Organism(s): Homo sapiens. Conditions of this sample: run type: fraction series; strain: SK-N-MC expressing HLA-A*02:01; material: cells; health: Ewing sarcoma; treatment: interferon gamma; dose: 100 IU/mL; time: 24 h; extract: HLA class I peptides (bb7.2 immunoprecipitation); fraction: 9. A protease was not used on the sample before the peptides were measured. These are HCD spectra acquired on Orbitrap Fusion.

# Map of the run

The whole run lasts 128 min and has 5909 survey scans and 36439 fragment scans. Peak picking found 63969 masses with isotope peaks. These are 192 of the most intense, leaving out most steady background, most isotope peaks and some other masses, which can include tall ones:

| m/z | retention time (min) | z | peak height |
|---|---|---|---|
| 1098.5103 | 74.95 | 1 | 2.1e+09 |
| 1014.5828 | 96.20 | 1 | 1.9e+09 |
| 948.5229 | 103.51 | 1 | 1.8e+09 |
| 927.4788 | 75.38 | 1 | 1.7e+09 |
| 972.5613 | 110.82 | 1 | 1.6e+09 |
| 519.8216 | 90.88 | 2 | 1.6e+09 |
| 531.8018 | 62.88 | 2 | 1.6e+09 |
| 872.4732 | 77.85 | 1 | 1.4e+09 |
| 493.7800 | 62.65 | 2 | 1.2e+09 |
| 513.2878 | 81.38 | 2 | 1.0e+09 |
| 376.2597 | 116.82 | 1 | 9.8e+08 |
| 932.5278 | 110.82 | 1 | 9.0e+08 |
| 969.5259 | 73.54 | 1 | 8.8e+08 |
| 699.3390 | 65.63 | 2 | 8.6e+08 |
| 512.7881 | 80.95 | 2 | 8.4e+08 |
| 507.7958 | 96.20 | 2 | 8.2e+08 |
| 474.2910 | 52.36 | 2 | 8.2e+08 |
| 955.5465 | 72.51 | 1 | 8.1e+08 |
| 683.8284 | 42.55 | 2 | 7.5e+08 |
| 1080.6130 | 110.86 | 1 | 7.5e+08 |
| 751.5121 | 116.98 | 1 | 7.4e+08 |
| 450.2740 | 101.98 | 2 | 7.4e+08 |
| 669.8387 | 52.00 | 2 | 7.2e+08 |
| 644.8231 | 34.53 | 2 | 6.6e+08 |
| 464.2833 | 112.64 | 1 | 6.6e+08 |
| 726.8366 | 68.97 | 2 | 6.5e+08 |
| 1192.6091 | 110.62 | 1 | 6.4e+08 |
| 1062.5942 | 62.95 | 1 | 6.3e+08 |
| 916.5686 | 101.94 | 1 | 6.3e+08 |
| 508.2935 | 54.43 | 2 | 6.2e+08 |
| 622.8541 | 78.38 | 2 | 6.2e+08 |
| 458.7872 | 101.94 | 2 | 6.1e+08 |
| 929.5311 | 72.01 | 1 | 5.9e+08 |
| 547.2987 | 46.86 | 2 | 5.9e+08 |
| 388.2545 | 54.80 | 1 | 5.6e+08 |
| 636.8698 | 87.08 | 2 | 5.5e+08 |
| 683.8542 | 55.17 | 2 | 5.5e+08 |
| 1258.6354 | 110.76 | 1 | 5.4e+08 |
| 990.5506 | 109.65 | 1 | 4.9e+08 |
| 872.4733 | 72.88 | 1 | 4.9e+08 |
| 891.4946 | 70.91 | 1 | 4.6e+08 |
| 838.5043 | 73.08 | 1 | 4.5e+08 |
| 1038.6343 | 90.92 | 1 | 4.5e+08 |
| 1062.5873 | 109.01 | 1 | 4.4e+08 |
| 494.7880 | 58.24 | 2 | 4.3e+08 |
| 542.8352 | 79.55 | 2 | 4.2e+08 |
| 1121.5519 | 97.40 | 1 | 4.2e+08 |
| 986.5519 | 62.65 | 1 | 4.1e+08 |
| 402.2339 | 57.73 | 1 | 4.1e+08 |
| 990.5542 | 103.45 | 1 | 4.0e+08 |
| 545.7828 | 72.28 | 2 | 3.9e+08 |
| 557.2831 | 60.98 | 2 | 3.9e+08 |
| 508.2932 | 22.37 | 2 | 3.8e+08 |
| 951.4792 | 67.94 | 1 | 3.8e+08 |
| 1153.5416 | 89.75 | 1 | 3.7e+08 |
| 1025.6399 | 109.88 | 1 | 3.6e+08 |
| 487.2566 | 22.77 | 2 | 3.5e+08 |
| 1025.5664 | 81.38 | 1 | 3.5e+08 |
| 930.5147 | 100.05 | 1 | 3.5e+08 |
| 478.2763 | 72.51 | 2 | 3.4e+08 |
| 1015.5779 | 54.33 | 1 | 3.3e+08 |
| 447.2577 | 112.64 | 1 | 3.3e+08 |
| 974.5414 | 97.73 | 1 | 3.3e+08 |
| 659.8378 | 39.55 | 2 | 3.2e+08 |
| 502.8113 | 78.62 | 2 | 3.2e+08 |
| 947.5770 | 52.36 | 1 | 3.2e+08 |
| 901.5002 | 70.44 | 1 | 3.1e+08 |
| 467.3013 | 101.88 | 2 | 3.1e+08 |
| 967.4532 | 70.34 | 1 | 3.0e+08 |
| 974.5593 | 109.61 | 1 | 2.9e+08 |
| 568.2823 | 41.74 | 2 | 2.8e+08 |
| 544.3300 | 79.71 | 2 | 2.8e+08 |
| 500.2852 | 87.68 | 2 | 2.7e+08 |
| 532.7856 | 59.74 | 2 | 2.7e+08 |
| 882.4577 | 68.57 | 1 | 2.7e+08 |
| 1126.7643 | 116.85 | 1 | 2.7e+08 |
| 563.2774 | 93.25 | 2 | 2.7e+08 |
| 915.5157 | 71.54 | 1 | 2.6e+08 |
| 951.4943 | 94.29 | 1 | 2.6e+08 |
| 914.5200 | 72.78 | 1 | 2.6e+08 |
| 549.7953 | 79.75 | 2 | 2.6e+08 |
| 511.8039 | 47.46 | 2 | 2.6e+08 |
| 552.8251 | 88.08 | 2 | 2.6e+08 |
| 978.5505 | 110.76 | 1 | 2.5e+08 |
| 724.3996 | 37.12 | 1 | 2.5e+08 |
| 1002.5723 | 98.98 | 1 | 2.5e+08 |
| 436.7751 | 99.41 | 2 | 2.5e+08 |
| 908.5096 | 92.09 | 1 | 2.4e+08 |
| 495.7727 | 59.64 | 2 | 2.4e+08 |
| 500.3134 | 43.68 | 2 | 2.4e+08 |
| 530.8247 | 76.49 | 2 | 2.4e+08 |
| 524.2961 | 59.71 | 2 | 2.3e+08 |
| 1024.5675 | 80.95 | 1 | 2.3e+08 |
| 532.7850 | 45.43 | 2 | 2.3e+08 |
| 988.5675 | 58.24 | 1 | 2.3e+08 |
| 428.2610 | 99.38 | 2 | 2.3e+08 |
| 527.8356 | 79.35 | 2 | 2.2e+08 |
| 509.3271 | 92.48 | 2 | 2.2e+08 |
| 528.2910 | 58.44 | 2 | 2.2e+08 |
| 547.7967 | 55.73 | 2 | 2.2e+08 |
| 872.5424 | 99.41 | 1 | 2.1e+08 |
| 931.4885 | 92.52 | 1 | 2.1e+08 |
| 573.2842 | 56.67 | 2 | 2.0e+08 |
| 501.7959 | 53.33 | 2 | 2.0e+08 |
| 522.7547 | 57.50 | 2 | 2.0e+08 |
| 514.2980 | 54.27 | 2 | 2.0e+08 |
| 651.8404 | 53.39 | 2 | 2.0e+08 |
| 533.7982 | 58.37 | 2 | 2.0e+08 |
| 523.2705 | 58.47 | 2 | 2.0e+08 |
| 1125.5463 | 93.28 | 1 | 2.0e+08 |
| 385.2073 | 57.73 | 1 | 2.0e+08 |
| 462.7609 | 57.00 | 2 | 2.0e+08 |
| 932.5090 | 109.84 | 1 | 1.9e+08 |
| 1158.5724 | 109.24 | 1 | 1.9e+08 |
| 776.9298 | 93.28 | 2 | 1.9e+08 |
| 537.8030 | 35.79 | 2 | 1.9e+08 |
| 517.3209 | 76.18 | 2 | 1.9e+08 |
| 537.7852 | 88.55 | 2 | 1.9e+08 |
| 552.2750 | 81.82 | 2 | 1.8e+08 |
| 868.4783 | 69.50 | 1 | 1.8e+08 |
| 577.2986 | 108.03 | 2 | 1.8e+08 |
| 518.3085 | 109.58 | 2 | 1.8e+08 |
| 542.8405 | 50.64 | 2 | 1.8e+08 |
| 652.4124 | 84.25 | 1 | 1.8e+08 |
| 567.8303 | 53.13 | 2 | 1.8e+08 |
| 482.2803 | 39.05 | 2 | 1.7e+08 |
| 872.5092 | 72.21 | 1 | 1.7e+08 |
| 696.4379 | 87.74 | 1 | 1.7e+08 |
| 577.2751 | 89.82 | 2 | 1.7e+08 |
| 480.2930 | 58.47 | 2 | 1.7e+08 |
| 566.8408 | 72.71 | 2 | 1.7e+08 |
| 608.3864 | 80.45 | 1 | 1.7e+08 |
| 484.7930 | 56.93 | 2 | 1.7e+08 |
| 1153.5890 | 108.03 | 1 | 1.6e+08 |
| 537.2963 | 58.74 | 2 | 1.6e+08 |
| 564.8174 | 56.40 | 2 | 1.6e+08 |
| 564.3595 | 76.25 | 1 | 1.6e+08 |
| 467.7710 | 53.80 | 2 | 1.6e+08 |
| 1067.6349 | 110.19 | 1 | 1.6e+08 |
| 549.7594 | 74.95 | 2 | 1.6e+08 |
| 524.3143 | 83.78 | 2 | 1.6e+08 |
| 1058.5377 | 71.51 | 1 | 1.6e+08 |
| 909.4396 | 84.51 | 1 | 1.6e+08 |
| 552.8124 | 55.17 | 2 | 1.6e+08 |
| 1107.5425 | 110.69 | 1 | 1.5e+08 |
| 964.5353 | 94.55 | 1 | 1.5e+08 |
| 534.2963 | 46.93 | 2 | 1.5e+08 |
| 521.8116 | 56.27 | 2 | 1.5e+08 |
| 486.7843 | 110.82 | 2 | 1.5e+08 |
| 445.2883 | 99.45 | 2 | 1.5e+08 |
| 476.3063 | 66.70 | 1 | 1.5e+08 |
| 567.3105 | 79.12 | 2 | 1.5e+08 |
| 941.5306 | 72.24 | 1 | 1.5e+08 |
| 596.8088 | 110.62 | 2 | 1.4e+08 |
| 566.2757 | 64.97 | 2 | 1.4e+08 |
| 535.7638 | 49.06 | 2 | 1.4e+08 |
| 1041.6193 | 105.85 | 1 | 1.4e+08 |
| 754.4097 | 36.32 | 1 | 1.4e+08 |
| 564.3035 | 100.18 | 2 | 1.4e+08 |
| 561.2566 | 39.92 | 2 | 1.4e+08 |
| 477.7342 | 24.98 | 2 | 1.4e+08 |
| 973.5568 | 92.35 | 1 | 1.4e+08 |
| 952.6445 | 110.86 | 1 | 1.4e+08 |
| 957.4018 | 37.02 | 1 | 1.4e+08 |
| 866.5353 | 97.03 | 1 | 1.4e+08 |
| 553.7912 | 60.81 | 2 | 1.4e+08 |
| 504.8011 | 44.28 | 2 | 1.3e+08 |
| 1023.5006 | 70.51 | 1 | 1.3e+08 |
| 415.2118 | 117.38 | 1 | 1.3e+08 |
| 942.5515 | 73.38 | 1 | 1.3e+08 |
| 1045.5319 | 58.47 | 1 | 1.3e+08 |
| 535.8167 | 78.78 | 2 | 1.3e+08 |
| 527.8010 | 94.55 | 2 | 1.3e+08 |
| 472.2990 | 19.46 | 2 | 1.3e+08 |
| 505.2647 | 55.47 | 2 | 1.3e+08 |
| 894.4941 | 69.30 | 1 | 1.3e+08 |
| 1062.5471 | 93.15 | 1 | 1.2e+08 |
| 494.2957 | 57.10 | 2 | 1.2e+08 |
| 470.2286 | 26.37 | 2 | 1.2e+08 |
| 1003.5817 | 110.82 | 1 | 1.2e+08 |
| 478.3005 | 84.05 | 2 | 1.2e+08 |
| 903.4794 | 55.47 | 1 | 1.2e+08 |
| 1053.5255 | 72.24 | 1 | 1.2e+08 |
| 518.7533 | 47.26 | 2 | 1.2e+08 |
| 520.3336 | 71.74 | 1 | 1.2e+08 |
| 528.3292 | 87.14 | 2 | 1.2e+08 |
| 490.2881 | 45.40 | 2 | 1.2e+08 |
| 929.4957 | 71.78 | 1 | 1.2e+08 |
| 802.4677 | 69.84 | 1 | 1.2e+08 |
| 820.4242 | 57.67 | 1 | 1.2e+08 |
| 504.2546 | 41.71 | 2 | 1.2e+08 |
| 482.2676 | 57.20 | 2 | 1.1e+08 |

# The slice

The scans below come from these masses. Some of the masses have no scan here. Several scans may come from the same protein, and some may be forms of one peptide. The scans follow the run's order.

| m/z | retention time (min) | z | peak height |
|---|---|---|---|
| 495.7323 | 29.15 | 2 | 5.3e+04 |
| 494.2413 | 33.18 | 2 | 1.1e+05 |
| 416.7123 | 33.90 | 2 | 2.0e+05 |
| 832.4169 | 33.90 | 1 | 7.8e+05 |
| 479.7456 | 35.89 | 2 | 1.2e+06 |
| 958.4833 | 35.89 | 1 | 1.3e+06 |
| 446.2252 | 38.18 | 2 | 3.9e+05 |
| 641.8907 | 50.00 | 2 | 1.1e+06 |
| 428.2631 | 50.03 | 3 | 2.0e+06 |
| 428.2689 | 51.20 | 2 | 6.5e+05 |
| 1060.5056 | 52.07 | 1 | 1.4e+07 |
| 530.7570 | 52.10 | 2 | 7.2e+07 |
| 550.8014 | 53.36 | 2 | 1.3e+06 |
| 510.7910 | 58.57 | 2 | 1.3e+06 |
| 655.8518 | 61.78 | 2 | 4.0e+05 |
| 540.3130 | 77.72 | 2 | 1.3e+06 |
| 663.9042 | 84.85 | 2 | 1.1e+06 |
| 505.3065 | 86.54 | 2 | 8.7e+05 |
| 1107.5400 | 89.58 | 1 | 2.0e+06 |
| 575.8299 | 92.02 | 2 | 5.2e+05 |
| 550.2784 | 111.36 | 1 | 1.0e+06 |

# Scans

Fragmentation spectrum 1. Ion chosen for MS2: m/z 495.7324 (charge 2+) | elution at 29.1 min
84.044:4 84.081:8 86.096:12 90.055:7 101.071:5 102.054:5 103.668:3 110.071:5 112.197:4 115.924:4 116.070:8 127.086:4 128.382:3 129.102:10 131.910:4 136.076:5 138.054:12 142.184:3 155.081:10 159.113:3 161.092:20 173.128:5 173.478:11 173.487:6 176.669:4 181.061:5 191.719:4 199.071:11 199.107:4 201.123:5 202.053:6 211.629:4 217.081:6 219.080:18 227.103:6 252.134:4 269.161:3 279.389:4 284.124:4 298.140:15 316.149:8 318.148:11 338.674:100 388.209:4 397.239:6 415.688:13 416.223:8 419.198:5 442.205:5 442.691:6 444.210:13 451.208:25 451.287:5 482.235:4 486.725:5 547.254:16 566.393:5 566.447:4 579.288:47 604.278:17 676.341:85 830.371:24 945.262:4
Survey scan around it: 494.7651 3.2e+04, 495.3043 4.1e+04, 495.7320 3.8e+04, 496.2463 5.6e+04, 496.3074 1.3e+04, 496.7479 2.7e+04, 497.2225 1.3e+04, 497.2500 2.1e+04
Best candidate: AM[Oxidation]VTQGPEAA
Confidence: confident, 99%
Runners-up: none
Fragment ions:
84.04 → imm(E-H2O)
90.06 → y1
101.07 → imm(Q)
102.05 → imm(E)
155.08 → b2-CH4SO
161.09 → y2
219.08 → b2
318.15 → b3
419.20 → b4
444.21 → y5
486.73 → parent-H2O++
547.25 → b5
604.28 → b6
830.37 → b8

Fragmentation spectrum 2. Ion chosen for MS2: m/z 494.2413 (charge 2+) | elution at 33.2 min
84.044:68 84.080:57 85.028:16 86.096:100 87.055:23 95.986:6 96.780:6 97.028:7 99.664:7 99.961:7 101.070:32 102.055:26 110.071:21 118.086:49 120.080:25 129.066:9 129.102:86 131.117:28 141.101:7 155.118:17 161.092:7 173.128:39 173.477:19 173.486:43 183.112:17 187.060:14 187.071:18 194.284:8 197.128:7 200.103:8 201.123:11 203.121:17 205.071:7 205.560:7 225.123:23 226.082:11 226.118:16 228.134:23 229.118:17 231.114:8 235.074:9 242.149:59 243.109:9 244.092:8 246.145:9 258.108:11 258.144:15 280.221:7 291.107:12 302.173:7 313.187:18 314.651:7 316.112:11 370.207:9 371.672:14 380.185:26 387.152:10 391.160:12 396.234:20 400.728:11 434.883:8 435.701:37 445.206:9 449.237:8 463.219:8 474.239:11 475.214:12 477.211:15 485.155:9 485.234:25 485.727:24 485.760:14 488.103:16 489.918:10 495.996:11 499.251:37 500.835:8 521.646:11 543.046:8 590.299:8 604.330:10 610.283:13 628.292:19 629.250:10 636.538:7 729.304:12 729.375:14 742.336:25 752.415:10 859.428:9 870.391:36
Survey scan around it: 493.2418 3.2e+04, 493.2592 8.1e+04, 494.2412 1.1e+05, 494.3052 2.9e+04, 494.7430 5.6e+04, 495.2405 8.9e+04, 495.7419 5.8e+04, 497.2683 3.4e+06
Best candidate: LQAGEENQV
Confidence: confident, 99%
Runners-up: none
Fragment ions:
84.04 → imm(E-H2O)
86.10 → imm(L/I)
87.06 → imm(N)
101.07 → imm(Q)
102.06 → imm(E)
118.09 → y1
225.12 → b2-NH3
228.13 → y2-H2O
229.12 → y2-NH3
242.15 → b2
246.15 → y2
258.11 → internal AGE
313.19 → b3
316.11 → internal GEE
370.21 → b4
387.15 → internal AGEE
485.23 → parent-H2O++
485.73 → parent-NH3++
499.25 → b5
610.28 → b6-H2O
628.29 → b6
729.30 → y7-NH3
742.34 → b7
870.39 → b8

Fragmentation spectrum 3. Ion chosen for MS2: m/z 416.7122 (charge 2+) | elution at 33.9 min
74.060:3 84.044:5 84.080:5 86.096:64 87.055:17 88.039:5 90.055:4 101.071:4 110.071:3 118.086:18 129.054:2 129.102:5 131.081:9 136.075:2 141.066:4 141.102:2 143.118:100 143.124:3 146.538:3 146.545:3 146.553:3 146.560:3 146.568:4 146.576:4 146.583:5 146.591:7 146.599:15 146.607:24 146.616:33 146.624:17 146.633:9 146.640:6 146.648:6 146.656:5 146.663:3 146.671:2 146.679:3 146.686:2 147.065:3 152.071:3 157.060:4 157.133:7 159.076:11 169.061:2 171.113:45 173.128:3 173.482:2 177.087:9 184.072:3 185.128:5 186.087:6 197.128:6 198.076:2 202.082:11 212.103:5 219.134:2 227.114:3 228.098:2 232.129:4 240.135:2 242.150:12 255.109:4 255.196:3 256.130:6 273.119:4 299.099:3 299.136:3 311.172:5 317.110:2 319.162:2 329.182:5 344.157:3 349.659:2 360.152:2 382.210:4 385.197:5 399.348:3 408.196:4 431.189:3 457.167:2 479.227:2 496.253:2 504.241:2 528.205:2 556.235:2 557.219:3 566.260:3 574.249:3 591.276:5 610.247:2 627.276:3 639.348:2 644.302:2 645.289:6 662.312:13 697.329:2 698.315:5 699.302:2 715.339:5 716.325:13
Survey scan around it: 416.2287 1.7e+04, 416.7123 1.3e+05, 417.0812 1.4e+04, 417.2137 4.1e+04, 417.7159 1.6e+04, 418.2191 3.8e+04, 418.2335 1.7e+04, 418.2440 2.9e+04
Best candidate: GLASANSNV
Confidence: confident, 99%
Runners-up: none
Fragment ions:
86.10 → imm(L/I)
87.06 → imm(N)
118.09 → y1
131.08 → internal AS-CO
141.07 → internal AS-H2O
143.12 → a2
157.13 → internal LA-CO
159.08 → internal AS
171.11 → b2
184.07 → internal NS-H2O
185.13 → internal LA
186.09 → internal AN
202.08 → internal NS
232.13 → y2
242.15 → b3
255.11 → internal SAN-H2O
273.12 → internal SAN
311.17 → b4-H2O
319.16 → y3
329.18 → b4
344.16 → internal ASAN
360.15 → internal SANS
382.21 → b5-H2O
408.20 → parent-NH3++
496.25 → b6-H2O
504.24 → y5
574.25 → y6-NH3
591.28 → y6
644.30 → y7-H2O
645.29 → y7-NH3
662.31 → y7
697.33 → b8-H2O
698.32 → b8-NH3
715.34 → b8

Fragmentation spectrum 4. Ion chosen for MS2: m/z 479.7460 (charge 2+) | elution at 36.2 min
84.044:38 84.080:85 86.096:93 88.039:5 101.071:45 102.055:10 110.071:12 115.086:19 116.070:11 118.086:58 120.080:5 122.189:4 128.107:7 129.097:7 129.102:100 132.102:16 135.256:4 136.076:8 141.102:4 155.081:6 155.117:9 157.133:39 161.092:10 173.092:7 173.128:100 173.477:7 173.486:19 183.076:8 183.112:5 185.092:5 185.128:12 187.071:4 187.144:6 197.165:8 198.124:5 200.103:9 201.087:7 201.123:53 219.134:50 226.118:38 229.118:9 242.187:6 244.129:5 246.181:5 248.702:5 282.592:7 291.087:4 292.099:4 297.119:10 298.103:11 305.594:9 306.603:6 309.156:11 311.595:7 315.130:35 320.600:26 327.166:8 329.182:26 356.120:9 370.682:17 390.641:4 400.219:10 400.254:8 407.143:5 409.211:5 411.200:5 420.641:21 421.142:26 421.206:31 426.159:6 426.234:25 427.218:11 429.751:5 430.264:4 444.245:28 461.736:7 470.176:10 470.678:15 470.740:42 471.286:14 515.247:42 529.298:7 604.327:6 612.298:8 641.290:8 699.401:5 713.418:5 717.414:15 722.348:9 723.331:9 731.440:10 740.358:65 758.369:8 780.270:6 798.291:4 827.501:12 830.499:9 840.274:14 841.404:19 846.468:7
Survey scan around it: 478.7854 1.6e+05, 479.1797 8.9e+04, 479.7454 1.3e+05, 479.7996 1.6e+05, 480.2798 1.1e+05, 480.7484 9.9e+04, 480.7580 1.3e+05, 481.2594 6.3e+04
Best candidate: TVQADPQTV
Confidence: confident, 99%
Runners-up: none
Fragment ions:
84.04 → imm(Q-NH3)
88.04 → imm(D)
101.07 → imm(Q)
118.09 → y1
173.13 → a2
183.11 → b2-H2O
201.12 → b2
219.13 → y2
309.16 → internal PQT-H2O
315.13 → internal QAD
327.17 → internal PQT
329.18 → b3
400.22 → b4
426.23 → y4-H2O
427.22 → y4-NH3
444.25 → y4
470.74 → parent-H2O++
515.25 → b5
612.30 → b6
722.35 → b7-H2O
723.33 → b7-NH3
740.36 → b7
758.37 → y7
841.40 → b8

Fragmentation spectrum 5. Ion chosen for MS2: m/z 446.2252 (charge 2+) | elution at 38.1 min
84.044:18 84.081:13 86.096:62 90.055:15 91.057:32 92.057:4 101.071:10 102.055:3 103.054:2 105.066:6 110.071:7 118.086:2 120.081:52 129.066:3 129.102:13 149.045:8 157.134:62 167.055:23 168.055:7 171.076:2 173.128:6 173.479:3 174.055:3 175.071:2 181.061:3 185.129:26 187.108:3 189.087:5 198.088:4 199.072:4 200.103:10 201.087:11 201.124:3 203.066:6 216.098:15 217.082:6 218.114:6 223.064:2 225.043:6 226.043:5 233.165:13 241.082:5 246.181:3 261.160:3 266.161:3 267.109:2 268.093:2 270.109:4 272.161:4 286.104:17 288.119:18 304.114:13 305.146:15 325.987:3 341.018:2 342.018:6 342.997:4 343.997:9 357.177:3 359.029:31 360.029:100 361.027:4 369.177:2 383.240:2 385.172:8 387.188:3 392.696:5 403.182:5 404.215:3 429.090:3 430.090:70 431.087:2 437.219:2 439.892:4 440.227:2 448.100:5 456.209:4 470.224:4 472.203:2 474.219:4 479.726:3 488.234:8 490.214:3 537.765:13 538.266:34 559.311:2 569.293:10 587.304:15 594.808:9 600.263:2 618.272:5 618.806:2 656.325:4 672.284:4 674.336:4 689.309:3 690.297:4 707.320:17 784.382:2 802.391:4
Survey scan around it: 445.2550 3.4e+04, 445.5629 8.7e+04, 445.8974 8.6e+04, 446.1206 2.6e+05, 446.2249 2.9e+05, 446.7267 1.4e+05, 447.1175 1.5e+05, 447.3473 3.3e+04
Best candidate: AISDTVSQA
Confidence: confident, 99%
Runners-up: none
Fragment ions:
84.04 → imm(Q-NH3)
86.10 → imm(L/I)
90.06 → y1
101.07 → imm(Q)
157.13 → a2
185.13 → b2
200.10 → y2-H2O
201.09 → y2-NH3
218.11 → y2
272.16 → b3
286.10 → internal SDT-H2O
288.12 → y3-NH3
304.11 → internal SDT
305.15 → y3
369.18 → b4-H2O
387.19 → b4
403.18 → internal SDTV
404.22 → y4
437.22 → parent-H2O++
470.22 → b5-H2O
488.23 → b5
559.31 → a6
569.29 → b6-H2O
587.30 → b6
656.33 → b7-H2O
674.34 → b7
689.31 → y7-H2O
690.30 → y7-NH3
707.32 → y7
784.38 → b8-H2O
802.39 → b8

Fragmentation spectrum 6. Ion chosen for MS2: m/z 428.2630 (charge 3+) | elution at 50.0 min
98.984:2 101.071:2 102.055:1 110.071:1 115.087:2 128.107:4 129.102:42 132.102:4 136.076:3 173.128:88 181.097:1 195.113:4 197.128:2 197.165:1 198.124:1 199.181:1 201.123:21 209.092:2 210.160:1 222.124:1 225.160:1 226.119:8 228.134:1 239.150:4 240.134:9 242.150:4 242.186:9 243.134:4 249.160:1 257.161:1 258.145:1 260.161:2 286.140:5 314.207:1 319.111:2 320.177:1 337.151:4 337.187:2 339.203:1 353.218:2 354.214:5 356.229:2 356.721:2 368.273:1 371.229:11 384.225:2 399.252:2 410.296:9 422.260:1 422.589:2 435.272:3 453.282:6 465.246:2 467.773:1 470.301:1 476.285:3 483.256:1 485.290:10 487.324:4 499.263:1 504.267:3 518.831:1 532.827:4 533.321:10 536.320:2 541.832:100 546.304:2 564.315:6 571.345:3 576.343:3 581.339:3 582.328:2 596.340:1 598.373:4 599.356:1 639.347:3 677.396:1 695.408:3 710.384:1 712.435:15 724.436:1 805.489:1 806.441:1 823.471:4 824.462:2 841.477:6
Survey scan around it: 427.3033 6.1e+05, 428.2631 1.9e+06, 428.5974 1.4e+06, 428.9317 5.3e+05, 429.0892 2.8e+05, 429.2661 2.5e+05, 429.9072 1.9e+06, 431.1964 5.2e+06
Best candidate: SLLKEPQKVQL
Confidence: confident, 99%
Runners-up: none
Fragment ions:
101.07 → imm(Q)
102.06 → imm(E)
132.10 → y1
173.13 → a2
198.12 → internal PQ-CO
201.12 → b2
226.12 → internal PQ
228.13 → internal VQ
240.13 → internal KE-H2O
242.15 → y2-H2O
242.19 → internal LK
243.13 → y2-NH3
257.16 → internal QK
258.15 → internal KE
260.16 → y2
314.21 → b3
353.22 → internal LKE-H2O
354.21 → internal PQK
356.23 → internal QKV
356.72 → y6++
371.23 → internal LKE
399.25 → y10+++
422.26 → parent-H2O+++
422.59 → parent-NH3+++
453.28 → internal PQKV
470.30 → y4-NH3
476.29 → y8-H2O++
483.26 → internal KEPQ
485.29 → y8++
487.32 → y4
532.83 → y9-H2O++
533.32 → y9-NH3++
541.83 → y9++
571.35 → b5
576.34 → b10++
581.34 → internal PQKVQ
598.37 → y10++
695.41 → y6-NH3
712.44 → y6
823.47 → y7-H2O
841.48 → y7

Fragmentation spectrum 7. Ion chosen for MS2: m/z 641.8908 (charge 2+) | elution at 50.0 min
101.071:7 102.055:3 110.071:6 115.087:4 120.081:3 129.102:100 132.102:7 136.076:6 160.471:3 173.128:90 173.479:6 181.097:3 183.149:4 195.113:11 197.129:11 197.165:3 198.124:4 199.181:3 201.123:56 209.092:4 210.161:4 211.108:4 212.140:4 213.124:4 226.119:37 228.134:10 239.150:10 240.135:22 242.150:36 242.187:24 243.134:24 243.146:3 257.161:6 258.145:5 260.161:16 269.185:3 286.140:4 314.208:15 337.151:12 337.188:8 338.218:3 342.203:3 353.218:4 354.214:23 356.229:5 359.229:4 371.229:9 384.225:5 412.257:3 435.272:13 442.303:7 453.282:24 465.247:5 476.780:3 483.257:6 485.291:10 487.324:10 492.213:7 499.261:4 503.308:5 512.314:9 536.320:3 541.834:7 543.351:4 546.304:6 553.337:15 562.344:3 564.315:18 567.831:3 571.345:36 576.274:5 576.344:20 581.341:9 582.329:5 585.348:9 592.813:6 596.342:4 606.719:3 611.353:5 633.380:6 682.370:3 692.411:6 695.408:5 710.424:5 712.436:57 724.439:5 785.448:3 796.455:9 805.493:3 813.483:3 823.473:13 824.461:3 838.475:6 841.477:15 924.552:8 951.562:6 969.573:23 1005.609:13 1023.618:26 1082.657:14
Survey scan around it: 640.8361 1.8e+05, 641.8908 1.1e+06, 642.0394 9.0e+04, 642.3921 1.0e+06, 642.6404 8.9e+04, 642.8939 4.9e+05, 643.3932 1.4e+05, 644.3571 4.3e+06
Same neutral mass as scan 6, at another charge and at about the same time. Shared peaks include scan 6's b10++, y1, y2, y4, y6, y7, y8++ and y9++.
Best candidate: SLLKEPQKVQL
Confidence: confident, 99%
Runners-up: none
Fragment ions:
101.07 → imm(Q)
102.06 → imm(E)
132.10 → y1
173.13 → a2
198.12 → internal PQ-CO
201.12 → b2
226.12 → internal PQ
228.13 → internal VQ
240.14 → internal KE-H2O
242.15 → y2-H2O
242.19 → internal LK
243.13 → y2-NH3
257.16 → internal QK
258.15 → internal KE
260.16 → y2
314.21 → b3
342.20 → y3-NH3
353.22 → internal LKE-H2O
354.21 → internal PQK
356.23 → internal QKV
359.23 → y3
371.23 → internal LKE
442.30 → b4
453.28 → internal PQKV
476.78 → y8-NH3++
483.26 → internal KEPQ
485.29 → y8++
487.32 → y4
503.31 → b9-H2O++
512.31 → b9++
541.83 → y9++
543.35 → a5
553.34 → b5-H2O
567.83 → b10-NH3++
571.35 → b5
576.34 → b10++
581.34 → internal PQKVQ
633.38 → parent-NH3++
695.41 → y6-NH3
712.44 → y6
796.46 → b7
823.47 → y7-H2O
841.48 → y7
924.55 → b8
951.56 → y8-H2O
969.57 → y8
1005.61 → b9-H2O
1023.62 → b9
1082.66 → y9

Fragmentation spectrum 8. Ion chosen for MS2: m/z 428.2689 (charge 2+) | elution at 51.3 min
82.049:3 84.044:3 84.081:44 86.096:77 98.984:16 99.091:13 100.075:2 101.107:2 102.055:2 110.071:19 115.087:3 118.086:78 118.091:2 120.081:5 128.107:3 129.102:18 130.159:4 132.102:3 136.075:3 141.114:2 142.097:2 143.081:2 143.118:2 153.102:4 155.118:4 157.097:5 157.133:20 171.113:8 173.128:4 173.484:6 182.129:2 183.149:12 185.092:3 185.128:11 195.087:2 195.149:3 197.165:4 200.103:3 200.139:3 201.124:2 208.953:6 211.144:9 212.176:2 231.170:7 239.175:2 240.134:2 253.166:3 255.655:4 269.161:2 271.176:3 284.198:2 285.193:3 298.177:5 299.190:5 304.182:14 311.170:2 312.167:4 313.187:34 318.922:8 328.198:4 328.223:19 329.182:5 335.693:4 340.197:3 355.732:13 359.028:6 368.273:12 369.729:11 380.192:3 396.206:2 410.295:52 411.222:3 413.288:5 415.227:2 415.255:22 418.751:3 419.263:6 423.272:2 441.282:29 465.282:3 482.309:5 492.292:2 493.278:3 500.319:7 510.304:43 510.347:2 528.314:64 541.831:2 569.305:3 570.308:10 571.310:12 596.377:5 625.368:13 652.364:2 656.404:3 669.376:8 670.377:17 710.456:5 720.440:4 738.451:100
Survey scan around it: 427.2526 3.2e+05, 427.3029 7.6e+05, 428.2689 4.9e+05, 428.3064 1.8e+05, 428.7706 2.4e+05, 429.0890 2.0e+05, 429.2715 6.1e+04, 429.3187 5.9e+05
Best candidate: KAAGLSPLV
Confidence: confident, 99%
Runners-up: none
Fragment ions:
84.08 → imm(K-NH3)
86.10 → imm(L/I)
100.08 → y1-H2O
101.11 → a1
115.09 → internal AA-CO
118.09 → y1
143.08 → internal AA
143.12 → internal GL-CO
157.10 → internal SP-CO
171.11 → internal GL
173.13 → internal LS-CO
182.13 → b2-H2O
183.15 → internal PL-CO
185.09 → internal SP
200.10 → internal AAG
200.14 → b2
201.12 → internal LS
211.14 → internal PL
231.17 → y2
253.17 → b3-H2O
255.66 → b6-H2O++
271.18 → b3
298.18 → internal LSP
304.18 → b7-H2O++
311.17 → b4-NH3
313.19 → b7++
328.20 → b4
328.22 → y3
329.18 → internal AGLS
369.73 → b8++
413.29 → a5
415.26 → y4
419.26 → parent-H2O++
423.27 → b5-H2O
441.28 → b5
500.32 → a6
510.30 → b6-H2O
528.31 → b6
625.37 → b7
656.40 → y7
710.46 → a8
720.44 → b8-H2O
738.45 → b8

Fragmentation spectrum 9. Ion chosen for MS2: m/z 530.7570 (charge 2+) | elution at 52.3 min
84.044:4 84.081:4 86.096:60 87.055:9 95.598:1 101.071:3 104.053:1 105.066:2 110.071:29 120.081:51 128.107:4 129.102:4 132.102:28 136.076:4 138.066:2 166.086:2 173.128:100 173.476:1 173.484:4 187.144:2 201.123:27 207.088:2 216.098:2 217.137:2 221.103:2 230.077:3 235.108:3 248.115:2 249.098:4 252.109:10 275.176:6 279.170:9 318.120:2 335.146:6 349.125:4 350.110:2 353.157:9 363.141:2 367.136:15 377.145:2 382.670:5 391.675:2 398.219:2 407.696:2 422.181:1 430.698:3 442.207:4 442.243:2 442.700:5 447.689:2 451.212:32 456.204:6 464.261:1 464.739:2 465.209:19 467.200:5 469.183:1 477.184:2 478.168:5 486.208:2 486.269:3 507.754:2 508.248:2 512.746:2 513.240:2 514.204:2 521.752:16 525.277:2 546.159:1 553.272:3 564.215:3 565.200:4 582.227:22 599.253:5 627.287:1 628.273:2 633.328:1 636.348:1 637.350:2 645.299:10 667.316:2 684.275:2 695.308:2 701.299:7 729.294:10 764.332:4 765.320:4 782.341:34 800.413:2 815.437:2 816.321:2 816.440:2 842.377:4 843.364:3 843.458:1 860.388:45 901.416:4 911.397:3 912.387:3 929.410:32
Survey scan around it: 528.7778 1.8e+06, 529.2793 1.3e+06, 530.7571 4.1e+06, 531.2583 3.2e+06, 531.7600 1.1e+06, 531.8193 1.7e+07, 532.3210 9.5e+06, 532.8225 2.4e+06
Best candidate: SLSQHNDFL
Confidence: confident, 99%
Runners-up: none
Fragment ions:
84.04 → imm(Q-NH3)
86.10 → imm(L/I)
87.06 → imm(N)
101.07 → imm(Q)
110.07 → imm(H)
120.08 → imm(F)
132.10 → y1
173.13 → a2
201.12 → b2
216.10 → internal SQ
230.08 → internal ND
252.11 → internal HN
279.17 → y2
335.15 → internal SQH-H2O
353.16 → internal SQH
367.14 → internal HND
377.15 → internal NDF
382.67 → b7-H2O++
391.68 → b7++
422.18 → y7-NH3++
430.70 → y7++
456.20 → b8-H2O++
465.21 → b8++
467.20 → internal SQHN
514.20 → internal HNDF
521.75 → parent-H2O++
525.28 → a5
553.27 → b5
627.29 → y5-H2O
628.27 → y5-NH3
645.30 → y5
667.32 → b6
764.33 → b7-H2O
765.32 → b7-NH3
782.34 → b7
842.38 → y7-H2O
843.36 → y7-NH3
860.39 → y7
901.42 → a8
911.40 → b8-H2O
912.39 → b8-NH3
929.41 → b8

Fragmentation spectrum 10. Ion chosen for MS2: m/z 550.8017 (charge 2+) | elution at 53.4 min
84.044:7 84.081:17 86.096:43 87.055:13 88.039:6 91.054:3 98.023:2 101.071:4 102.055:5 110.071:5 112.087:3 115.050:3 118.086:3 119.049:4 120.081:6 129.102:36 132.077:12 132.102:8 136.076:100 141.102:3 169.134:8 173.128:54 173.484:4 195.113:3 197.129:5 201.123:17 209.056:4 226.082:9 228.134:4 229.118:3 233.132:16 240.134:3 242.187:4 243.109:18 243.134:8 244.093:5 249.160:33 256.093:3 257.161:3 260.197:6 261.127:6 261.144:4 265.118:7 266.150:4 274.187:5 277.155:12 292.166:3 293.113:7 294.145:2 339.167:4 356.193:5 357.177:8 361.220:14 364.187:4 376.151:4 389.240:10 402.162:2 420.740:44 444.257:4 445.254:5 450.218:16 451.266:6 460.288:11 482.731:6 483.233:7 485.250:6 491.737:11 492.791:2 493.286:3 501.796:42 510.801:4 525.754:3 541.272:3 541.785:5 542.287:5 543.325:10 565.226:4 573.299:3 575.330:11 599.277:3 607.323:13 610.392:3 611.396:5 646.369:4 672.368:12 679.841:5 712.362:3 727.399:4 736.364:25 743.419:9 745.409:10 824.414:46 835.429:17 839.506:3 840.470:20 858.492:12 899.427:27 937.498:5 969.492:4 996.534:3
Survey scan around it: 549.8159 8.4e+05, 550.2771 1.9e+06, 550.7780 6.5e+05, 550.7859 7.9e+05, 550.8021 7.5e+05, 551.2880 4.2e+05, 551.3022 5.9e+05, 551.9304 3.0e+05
Best candidate: NQINELKEL
Confidence: confident, 99%
Runners-up: none
Fragment ions:
84.04 → imm(E-H2O)
84.08 → imm(K-NH3)
86.10 → imm(L/I)
87.06 → a1
101.07 → imm(Q)
102.06 → imm(E)
132.10 → y1
226.08 → b2-NH3
243.11 → b2
243.13 → y2-H2O
261.14 → y2
339.17 → b3-NH3
356.19 → b3
357.18 → internal INE
389.24 → y3
485.25 → b8++
542.29 → parent-NH3++
599.28 → b5
712.36 → b6
727.40 → y6-H2O
745.41 → y6
858.49 → y7
969.49 → b8
Further peaks fit a co-eluting peptide: SLYEM[Oxidation]VSRV, charge 2, m/z 550.28; its peaks: y1 118.09, b2 201.12, y2 274.19, y3 361.22, b3 364.19, y4 460.29, y5 607.32, y6 736.36, y7 899.43

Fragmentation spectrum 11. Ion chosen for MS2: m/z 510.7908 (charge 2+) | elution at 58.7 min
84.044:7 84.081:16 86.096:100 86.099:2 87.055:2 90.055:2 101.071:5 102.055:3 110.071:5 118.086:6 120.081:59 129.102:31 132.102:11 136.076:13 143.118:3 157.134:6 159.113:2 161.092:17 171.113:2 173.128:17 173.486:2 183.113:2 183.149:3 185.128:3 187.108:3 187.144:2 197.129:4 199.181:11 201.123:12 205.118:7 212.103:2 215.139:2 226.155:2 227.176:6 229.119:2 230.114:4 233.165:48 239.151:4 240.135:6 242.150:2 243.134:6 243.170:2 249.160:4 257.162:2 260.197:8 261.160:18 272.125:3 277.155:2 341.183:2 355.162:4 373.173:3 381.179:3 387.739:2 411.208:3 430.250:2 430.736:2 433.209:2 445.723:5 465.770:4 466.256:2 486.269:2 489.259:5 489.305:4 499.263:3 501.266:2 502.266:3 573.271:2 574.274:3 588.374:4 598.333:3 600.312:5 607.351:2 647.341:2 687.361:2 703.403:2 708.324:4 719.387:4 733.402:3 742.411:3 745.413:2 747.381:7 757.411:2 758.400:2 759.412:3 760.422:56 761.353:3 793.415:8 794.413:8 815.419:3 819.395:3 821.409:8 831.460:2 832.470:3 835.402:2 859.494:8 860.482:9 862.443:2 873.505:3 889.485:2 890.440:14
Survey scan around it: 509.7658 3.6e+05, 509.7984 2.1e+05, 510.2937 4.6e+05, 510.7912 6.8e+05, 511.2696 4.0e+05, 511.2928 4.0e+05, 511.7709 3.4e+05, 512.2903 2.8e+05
Best candidate: FIGDVTQKI
Confidence: confident, 99%
Runners-up: none
Fragment ions:
84.04 → imm(Q-NH3)
84.08 → imm(K-NH3)
86.10 → imm(L/I)
101.07 → imm(Q)
120.08 → imm(F)
132.10 → y1
143.12 → internal IG-CO
171.11 → internal IG
173.13 → internal VT-CO
183.11 → internal VT-H2O
201.12 → internal VT
212.10 → internal TQ-H2O
230.11 → internal TQ
233.17 → a2
243.17 → y2-NH3
257.16 → internal QK
260.20 → y2
261.16 → b2
272.13 → internal GDV
373.17 → internal GDVT
433.21 → b4
489.31 → y4
588.37 → y5
703.40 → y6
742.41 → y7-H2O
760.42 → y7
873.51 → y8
889.49 → b8

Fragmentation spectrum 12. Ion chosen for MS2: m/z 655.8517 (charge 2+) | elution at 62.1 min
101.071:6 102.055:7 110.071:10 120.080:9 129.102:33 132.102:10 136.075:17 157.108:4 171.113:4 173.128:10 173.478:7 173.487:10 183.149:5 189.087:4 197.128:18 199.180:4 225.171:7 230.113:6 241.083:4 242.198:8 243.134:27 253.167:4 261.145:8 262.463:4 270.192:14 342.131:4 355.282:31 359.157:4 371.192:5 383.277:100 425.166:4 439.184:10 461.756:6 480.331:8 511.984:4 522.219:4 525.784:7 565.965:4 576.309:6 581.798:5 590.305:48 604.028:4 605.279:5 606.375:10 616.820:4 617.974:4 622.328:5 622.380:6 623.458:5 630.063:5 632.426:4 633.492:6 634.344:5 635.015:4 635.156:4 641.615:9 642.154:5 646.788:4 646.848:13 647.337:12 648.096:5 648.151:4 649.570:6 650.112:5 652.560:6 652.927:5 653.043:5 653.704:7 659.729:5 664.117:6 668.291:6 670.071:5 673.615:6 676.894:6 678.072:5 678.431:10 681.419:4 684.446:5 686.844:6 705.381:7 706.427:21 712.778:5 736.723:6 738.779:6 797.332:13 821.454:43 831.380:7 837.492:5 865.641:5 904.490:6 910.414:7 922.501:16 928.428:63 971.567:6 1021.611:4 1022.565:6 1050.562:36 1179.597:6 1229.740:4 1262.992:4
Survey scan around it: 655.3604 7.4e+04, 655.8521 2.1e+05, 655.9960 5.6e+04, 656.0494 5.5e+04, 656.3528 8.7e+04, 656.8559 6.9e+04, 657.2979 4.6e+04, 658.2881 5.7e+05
Best candidate: RLLPPEDTQEL
Confidence: confident, 99%
Runners-up: none
Fragment ions:
101.07 → imm(Q)
102.06 → imm(E)
132.10 → y1
230.11 → internal TQ
242.20 → a2
243.13 → y2-H2O
253.17 → b2-NH3
261.15 → y2
270.19 → b2
342.13 → internal PED
355.28 → a3
359.16 → internal TQE
371.19 → y3-H2O
383.28 → b3
439.18 → internal PPED
461.76 → b8++
480.33 → b4
525.78 → b9++
581.80 → b10-NH3++
590.31 → b10++
605.28 → y5
646.85 → parent-H2O++
647.34 → parent-NH3++
668.29 → internal PPEDTQ
678.43 → a6
706.43 → b6
821.45 → b7
831.38 → y7
904.49 → b8-H2O
910.41 → y8-H2O
922.50 → b8
928.43 → y8
1022.57 → a9
1050.56 → b9
1179.60 → b10

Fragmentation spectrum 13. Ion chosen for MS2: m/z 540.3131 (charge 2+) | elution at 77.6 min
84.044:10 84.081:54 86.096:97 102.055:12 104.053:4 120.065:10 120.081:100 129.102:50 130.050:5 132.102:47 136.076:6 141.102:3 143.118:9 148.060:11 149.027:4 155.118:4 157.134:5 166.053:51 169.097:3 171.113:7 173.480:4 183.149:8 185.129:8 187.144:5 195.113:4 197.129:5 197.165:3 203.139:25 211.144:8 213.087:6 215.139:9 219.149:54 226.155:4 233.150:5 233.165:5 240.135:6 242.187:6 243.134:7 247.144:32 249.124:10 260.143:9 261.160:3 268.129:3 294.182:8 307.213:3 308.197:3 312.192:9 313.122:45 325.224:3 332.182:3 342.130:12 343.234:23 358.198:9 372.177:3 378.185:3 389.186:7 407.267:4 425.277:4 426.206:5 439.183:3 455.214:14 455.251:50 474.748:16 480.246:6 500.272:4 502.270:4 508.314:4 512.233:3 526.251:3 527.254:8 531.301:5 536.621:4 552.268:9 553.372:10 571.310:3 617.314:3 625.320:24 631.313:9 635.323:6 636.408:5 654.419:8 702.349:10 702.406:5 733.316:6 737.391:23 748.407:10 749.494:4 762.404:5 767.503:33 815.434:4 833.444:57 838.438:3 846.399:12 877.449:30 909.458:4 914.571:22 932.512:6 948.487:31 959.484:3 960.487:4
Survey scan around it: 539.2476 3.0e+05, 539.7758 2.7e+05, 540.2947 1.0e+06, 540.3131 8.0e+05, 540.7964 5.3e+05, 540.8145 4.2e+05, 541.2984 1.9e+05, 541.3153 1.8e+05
Best candidate: KLTPITIFM[Oxidation]
Confidence: confident, 99%
Runners-up: none
Fragment ions:
84.08 → imm(K-NH3)
86.10 → imm(L/I)
102.06 → y1-CH4SO
104.05 → imm(M)
120.08 → imm(F)
166.05 → y1
242.19 → b2
249.12 → y2-CH4SO
294.18 → internal LTP-H2O
312.19 → internal LTP
313.12 → y2
325.22 → b3-H2O
343.23 → b3
425.28 → internal LTPI
426.21 → y3
508.31 → parent-CH4SO++
527.25 → y4
553.37 → b5
636.41 → b6-H2O
654.42 → b6
737.39 → y6
749.49 → b7-H2O
767.50 → b7
838.44 → y7
914.57 → b8
Further peaks fit a co-eluting peptide: FVMKELEAL, charge 2, m/z 540.29; its peaks: y1 132.10, y2 203.14, b2 247.14, y3 332.18, b3 378.19, b5 635.32, y6 702.41, b6 748.41, y7 833.44, b7 877.45, y8 932.51, b8 948.49

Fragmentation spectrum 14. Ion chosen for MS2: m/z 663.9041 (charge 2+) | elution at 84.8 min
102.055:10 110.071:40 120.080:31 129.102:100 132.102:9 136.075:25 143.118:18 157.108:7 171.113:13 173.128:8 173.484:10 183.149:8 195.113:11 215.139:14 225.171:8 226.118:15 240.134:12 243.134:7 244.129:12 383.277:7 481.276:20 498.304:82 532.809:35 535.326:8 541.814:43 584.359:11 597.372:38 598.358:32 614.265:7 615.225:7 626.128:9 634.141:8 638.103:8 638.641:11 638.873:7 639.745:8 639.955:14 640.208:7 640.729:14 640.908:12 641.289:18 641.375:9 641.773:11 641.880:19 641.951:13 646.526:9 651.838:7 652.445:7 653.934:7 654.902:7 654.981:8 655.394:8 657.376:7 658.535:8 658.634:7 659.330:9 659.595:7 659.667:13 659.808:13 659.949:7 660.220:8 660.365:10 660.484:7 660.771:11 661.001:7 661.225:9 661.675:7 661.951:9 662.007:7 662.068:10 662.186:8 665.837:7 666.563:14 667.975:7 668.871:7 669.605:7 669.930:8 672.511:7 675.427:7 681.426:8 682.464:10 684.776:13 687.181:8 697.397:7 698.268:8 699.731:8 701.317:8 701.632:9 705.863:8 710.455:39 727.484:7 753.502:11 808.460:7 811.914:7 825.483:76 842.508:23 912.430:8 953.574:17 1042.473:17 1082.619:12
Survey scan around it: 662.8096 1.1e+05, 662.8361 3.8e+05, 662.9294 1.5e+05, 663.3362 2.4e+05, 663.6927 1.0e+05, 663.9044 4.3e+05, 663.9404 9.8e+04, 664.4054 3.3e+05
Best candidate: RIIDVIDKELI
Confidence: confident, 99%
Runners-up: none
Fragment ions:
102.06 → imm(E)
132.10 → y1
383.28 → b3
481.28 → b4-NH3
498.30 → b4
532.81 → b9-H2O++
541.81 → b9++
597.37 → b5
598.36 → b10++
654.90 → parent-H2O++
655.39 → parent-NH3++
682.46 → a6
710.46 → b6
808.46 → b7-NH3
825.48 → b7
953.57 → b8
1082.62 → b9

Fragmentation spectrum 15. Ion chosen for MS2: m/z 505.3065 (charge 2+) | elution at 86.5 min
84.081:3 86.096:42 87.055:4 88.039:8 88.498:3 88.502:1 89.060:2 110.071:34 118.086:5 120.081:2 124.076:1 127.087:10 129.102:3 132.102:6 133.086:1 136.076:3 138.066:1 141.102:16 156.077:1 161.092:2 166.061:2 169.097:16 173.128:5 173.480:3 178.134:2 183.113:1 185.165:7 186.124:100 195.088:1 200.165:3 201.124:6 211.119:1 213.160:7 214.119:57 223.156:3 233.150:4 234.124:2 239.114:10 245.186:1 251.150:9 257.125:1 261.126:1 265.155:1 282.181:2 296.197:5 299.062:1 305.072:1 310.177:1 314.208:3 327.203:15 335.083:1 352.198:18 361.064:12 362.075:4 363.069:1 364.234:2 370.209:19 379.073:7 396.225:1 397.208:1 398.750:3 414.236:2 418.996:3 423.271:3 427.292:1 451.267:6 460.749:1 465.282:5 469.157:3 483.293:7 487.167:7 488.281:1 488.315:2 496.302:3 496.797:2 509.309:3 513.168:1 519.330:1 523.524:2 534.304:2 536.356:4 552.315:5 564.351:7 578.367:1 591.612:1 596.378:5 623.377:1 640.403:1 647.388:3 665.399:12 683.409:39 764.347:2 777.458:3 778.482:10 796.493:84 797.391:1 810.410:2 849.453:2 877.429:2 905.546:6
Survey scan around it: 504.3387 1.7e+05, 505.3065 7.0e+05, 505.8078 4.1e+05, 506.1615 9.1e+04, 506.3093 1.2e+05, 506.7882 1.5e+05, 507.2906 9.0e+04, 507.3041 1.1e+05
Best candidate: NVISLLHTL
Confidence: confident, 99%
Runners-up: none
Fragment ions:
86.10 → imm(L/I)
87.06 → a1
110.07 → imm(H)
132.10 → y1
173.13 → internal IS-CO
183.11 → internal IS-H2O
185.17 → internal VI-CO
186.12 → a2
201.12 → internal IS
211.12 → internal HT-CO
213.16 → internal VI
214.12 → b2
223.16 → internal LH-CO
233.15 → y2
239.11 → internal HT
251.15 → internal LH
296.20 → internal ISL-H2O
310.18 → b3-NH3
314.21 → internal ISL
327.20 → b3
352.20 → y3-H2O
364.23 → internal LLH
370.21 → y3
396.23 → b4-H2O
397.21 → b4-NH3
398.75 → y7++
414.24 → b4
427.29 → internal ISLL
451.27 → internal SLLH
465.28 → y4-H2O
483.29 → y4
496.30 → parent-H2O++
496.80 → parent-NH3++
509.31 → b5-H2O
578.37 → y5-H2O
596.38 → y5
623.38 → b6-NH3
640.40 → b6
665.40 → y6-H2O
683.41 → y6
777.46 → b7
778.48 → y7-H2O
796.49 → y7

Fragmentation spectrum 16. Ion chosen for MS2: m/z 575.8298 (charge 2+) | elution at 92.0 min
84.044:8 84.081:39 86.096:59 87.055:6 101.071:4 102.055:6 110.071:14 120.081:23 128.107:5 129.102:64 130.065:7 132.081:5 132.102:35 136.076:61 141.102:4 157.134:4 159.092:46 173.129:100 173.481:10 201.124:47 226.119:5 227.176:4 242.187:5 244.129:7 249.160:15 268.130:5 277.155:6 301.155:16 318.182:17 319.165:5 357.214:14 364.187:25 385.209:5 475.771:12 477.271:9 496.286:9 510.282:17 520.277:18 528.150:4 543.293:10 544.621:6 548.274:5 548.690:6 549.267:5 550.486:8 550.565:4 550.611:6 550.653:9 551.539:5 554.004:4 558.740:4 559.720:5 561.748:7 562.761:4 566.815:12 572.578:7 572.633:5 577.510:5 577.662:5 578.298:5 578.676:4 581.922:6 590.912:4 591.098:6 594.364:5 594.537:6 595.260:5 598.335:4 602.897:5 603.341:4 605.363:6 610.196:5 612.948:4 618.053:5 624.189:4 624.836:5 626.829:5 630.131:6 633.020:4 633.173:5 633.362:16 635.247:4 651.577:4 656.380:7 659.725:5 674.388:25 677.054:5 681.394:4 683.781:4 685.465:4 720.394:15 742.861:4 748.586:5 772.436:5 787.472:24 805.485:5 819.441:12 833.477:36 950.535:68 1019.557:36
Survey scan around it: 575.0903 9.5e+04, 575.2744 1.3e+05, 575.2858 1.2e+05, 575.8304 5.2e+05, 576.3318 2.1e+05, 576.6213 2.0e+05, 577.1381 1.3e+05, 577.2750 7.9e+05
Best candidate: SLYIKDIWL
Confidence: confident, 99%
Runners-up: none
Fragment ions:
84.08 → imm(K-NH3)
86.10 → imm(L/I)
132.10 → y1
136.08 → imm(Y)
159.09 → imm(W)
173.13 → a2
201.12 → b2
242.19 → internal IK
244.13 → internal KD
249.16 → internal LY-CO
277.16 → internal LY
318.18 → y2
357.21 → internal IKD
364.19 → b3
475.77 → y7++
477.27 → b4
510.28 → b8++
520.28 → internal YIKD
543.29 → internal KDIW
605.36 → b5
656.38 → y5-H2O
674.39 → y5
720.39 → b6
787.47 → y6
805.49 → a7
833.48 → b7
950.54 → y7
1019.56 → b8

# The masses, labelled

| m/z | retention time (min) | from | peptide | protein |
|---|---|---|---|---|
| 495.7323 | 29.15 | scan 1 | AM[Oxidation]VTQGPEAA | URB1 |
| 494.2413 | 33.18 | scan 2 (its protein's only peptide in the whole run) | LQAGEENQV | MED4 (rests on one peptide) |
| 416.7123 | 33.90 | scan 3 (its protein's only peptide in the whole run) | GLASANSNV | RALGAPA1 (rests on one peptide) |
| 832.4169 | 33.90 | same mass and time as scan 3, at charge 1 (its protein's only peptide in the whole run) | GLASANSNV | RALGAPA1 (rests on one peptide) |
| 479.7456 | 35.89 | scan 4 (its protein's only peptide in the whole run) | TVQADPQTV | NCSTN (rests on one peptide) |
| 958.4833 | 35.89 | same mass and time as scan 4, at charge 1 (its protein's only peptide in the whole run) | TVQADPQTV | NCSTN (rests on one peptide) |
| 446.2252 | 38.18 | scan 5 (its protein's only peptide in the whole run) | AISDTVSQA | LPO (rests on one peptide) |
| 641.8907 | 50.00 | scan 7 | SLLKEPQKVQL | NCDN |
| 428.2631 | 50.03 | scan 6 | SLLKEPQKVQL | NCDN |
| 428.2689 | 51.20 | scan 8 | KAAGLSPLV | SREBF1 |
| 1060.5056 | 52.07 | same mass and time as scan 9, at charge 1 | SLSQHNDFL | YEATS2 |
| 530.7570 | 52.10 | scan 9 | SLSQHNDFL | YEATS2 |
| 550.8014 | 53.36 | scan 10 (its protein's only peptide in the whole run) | NQINELKEL | POC5 (rests on one peptide) |
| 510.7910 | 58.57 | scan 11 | FIGDVTQKI | YEATS2 |
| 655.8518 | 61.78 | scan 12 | RLLPPEDTQEL | URB1 |
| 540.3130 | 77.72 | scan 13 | KLTPITIFM[Oxidation] | ITGAV |
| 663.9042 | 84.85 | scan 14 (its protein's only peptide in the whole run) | RIIDVIDKELI | DPP8 (rests on one peptide) |
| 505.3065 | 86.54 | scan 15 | NVISLLHTL | URB1 |
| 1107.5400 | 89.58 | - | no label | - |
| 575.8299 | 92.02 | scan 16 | SLYIKDIWL | URB1 |
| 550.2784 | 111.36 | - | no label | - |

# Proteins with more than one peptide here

- Scans 1, 12, 15 and 16: 4 peptides of Nucleolar pre-ribosomal-associated protein 1 (URB1, O60287). These scans cover residues 156-165, 1614-1624, 1874-1882 and 2219-2227 of its 2271 residues.
- Scans 9 and 11: 2 peptides of YEATS domain-containing protein 2 (YEATS2, Q9ULM3). These scans cover residues 142-150 and 1330-1338 of its 1422 residues.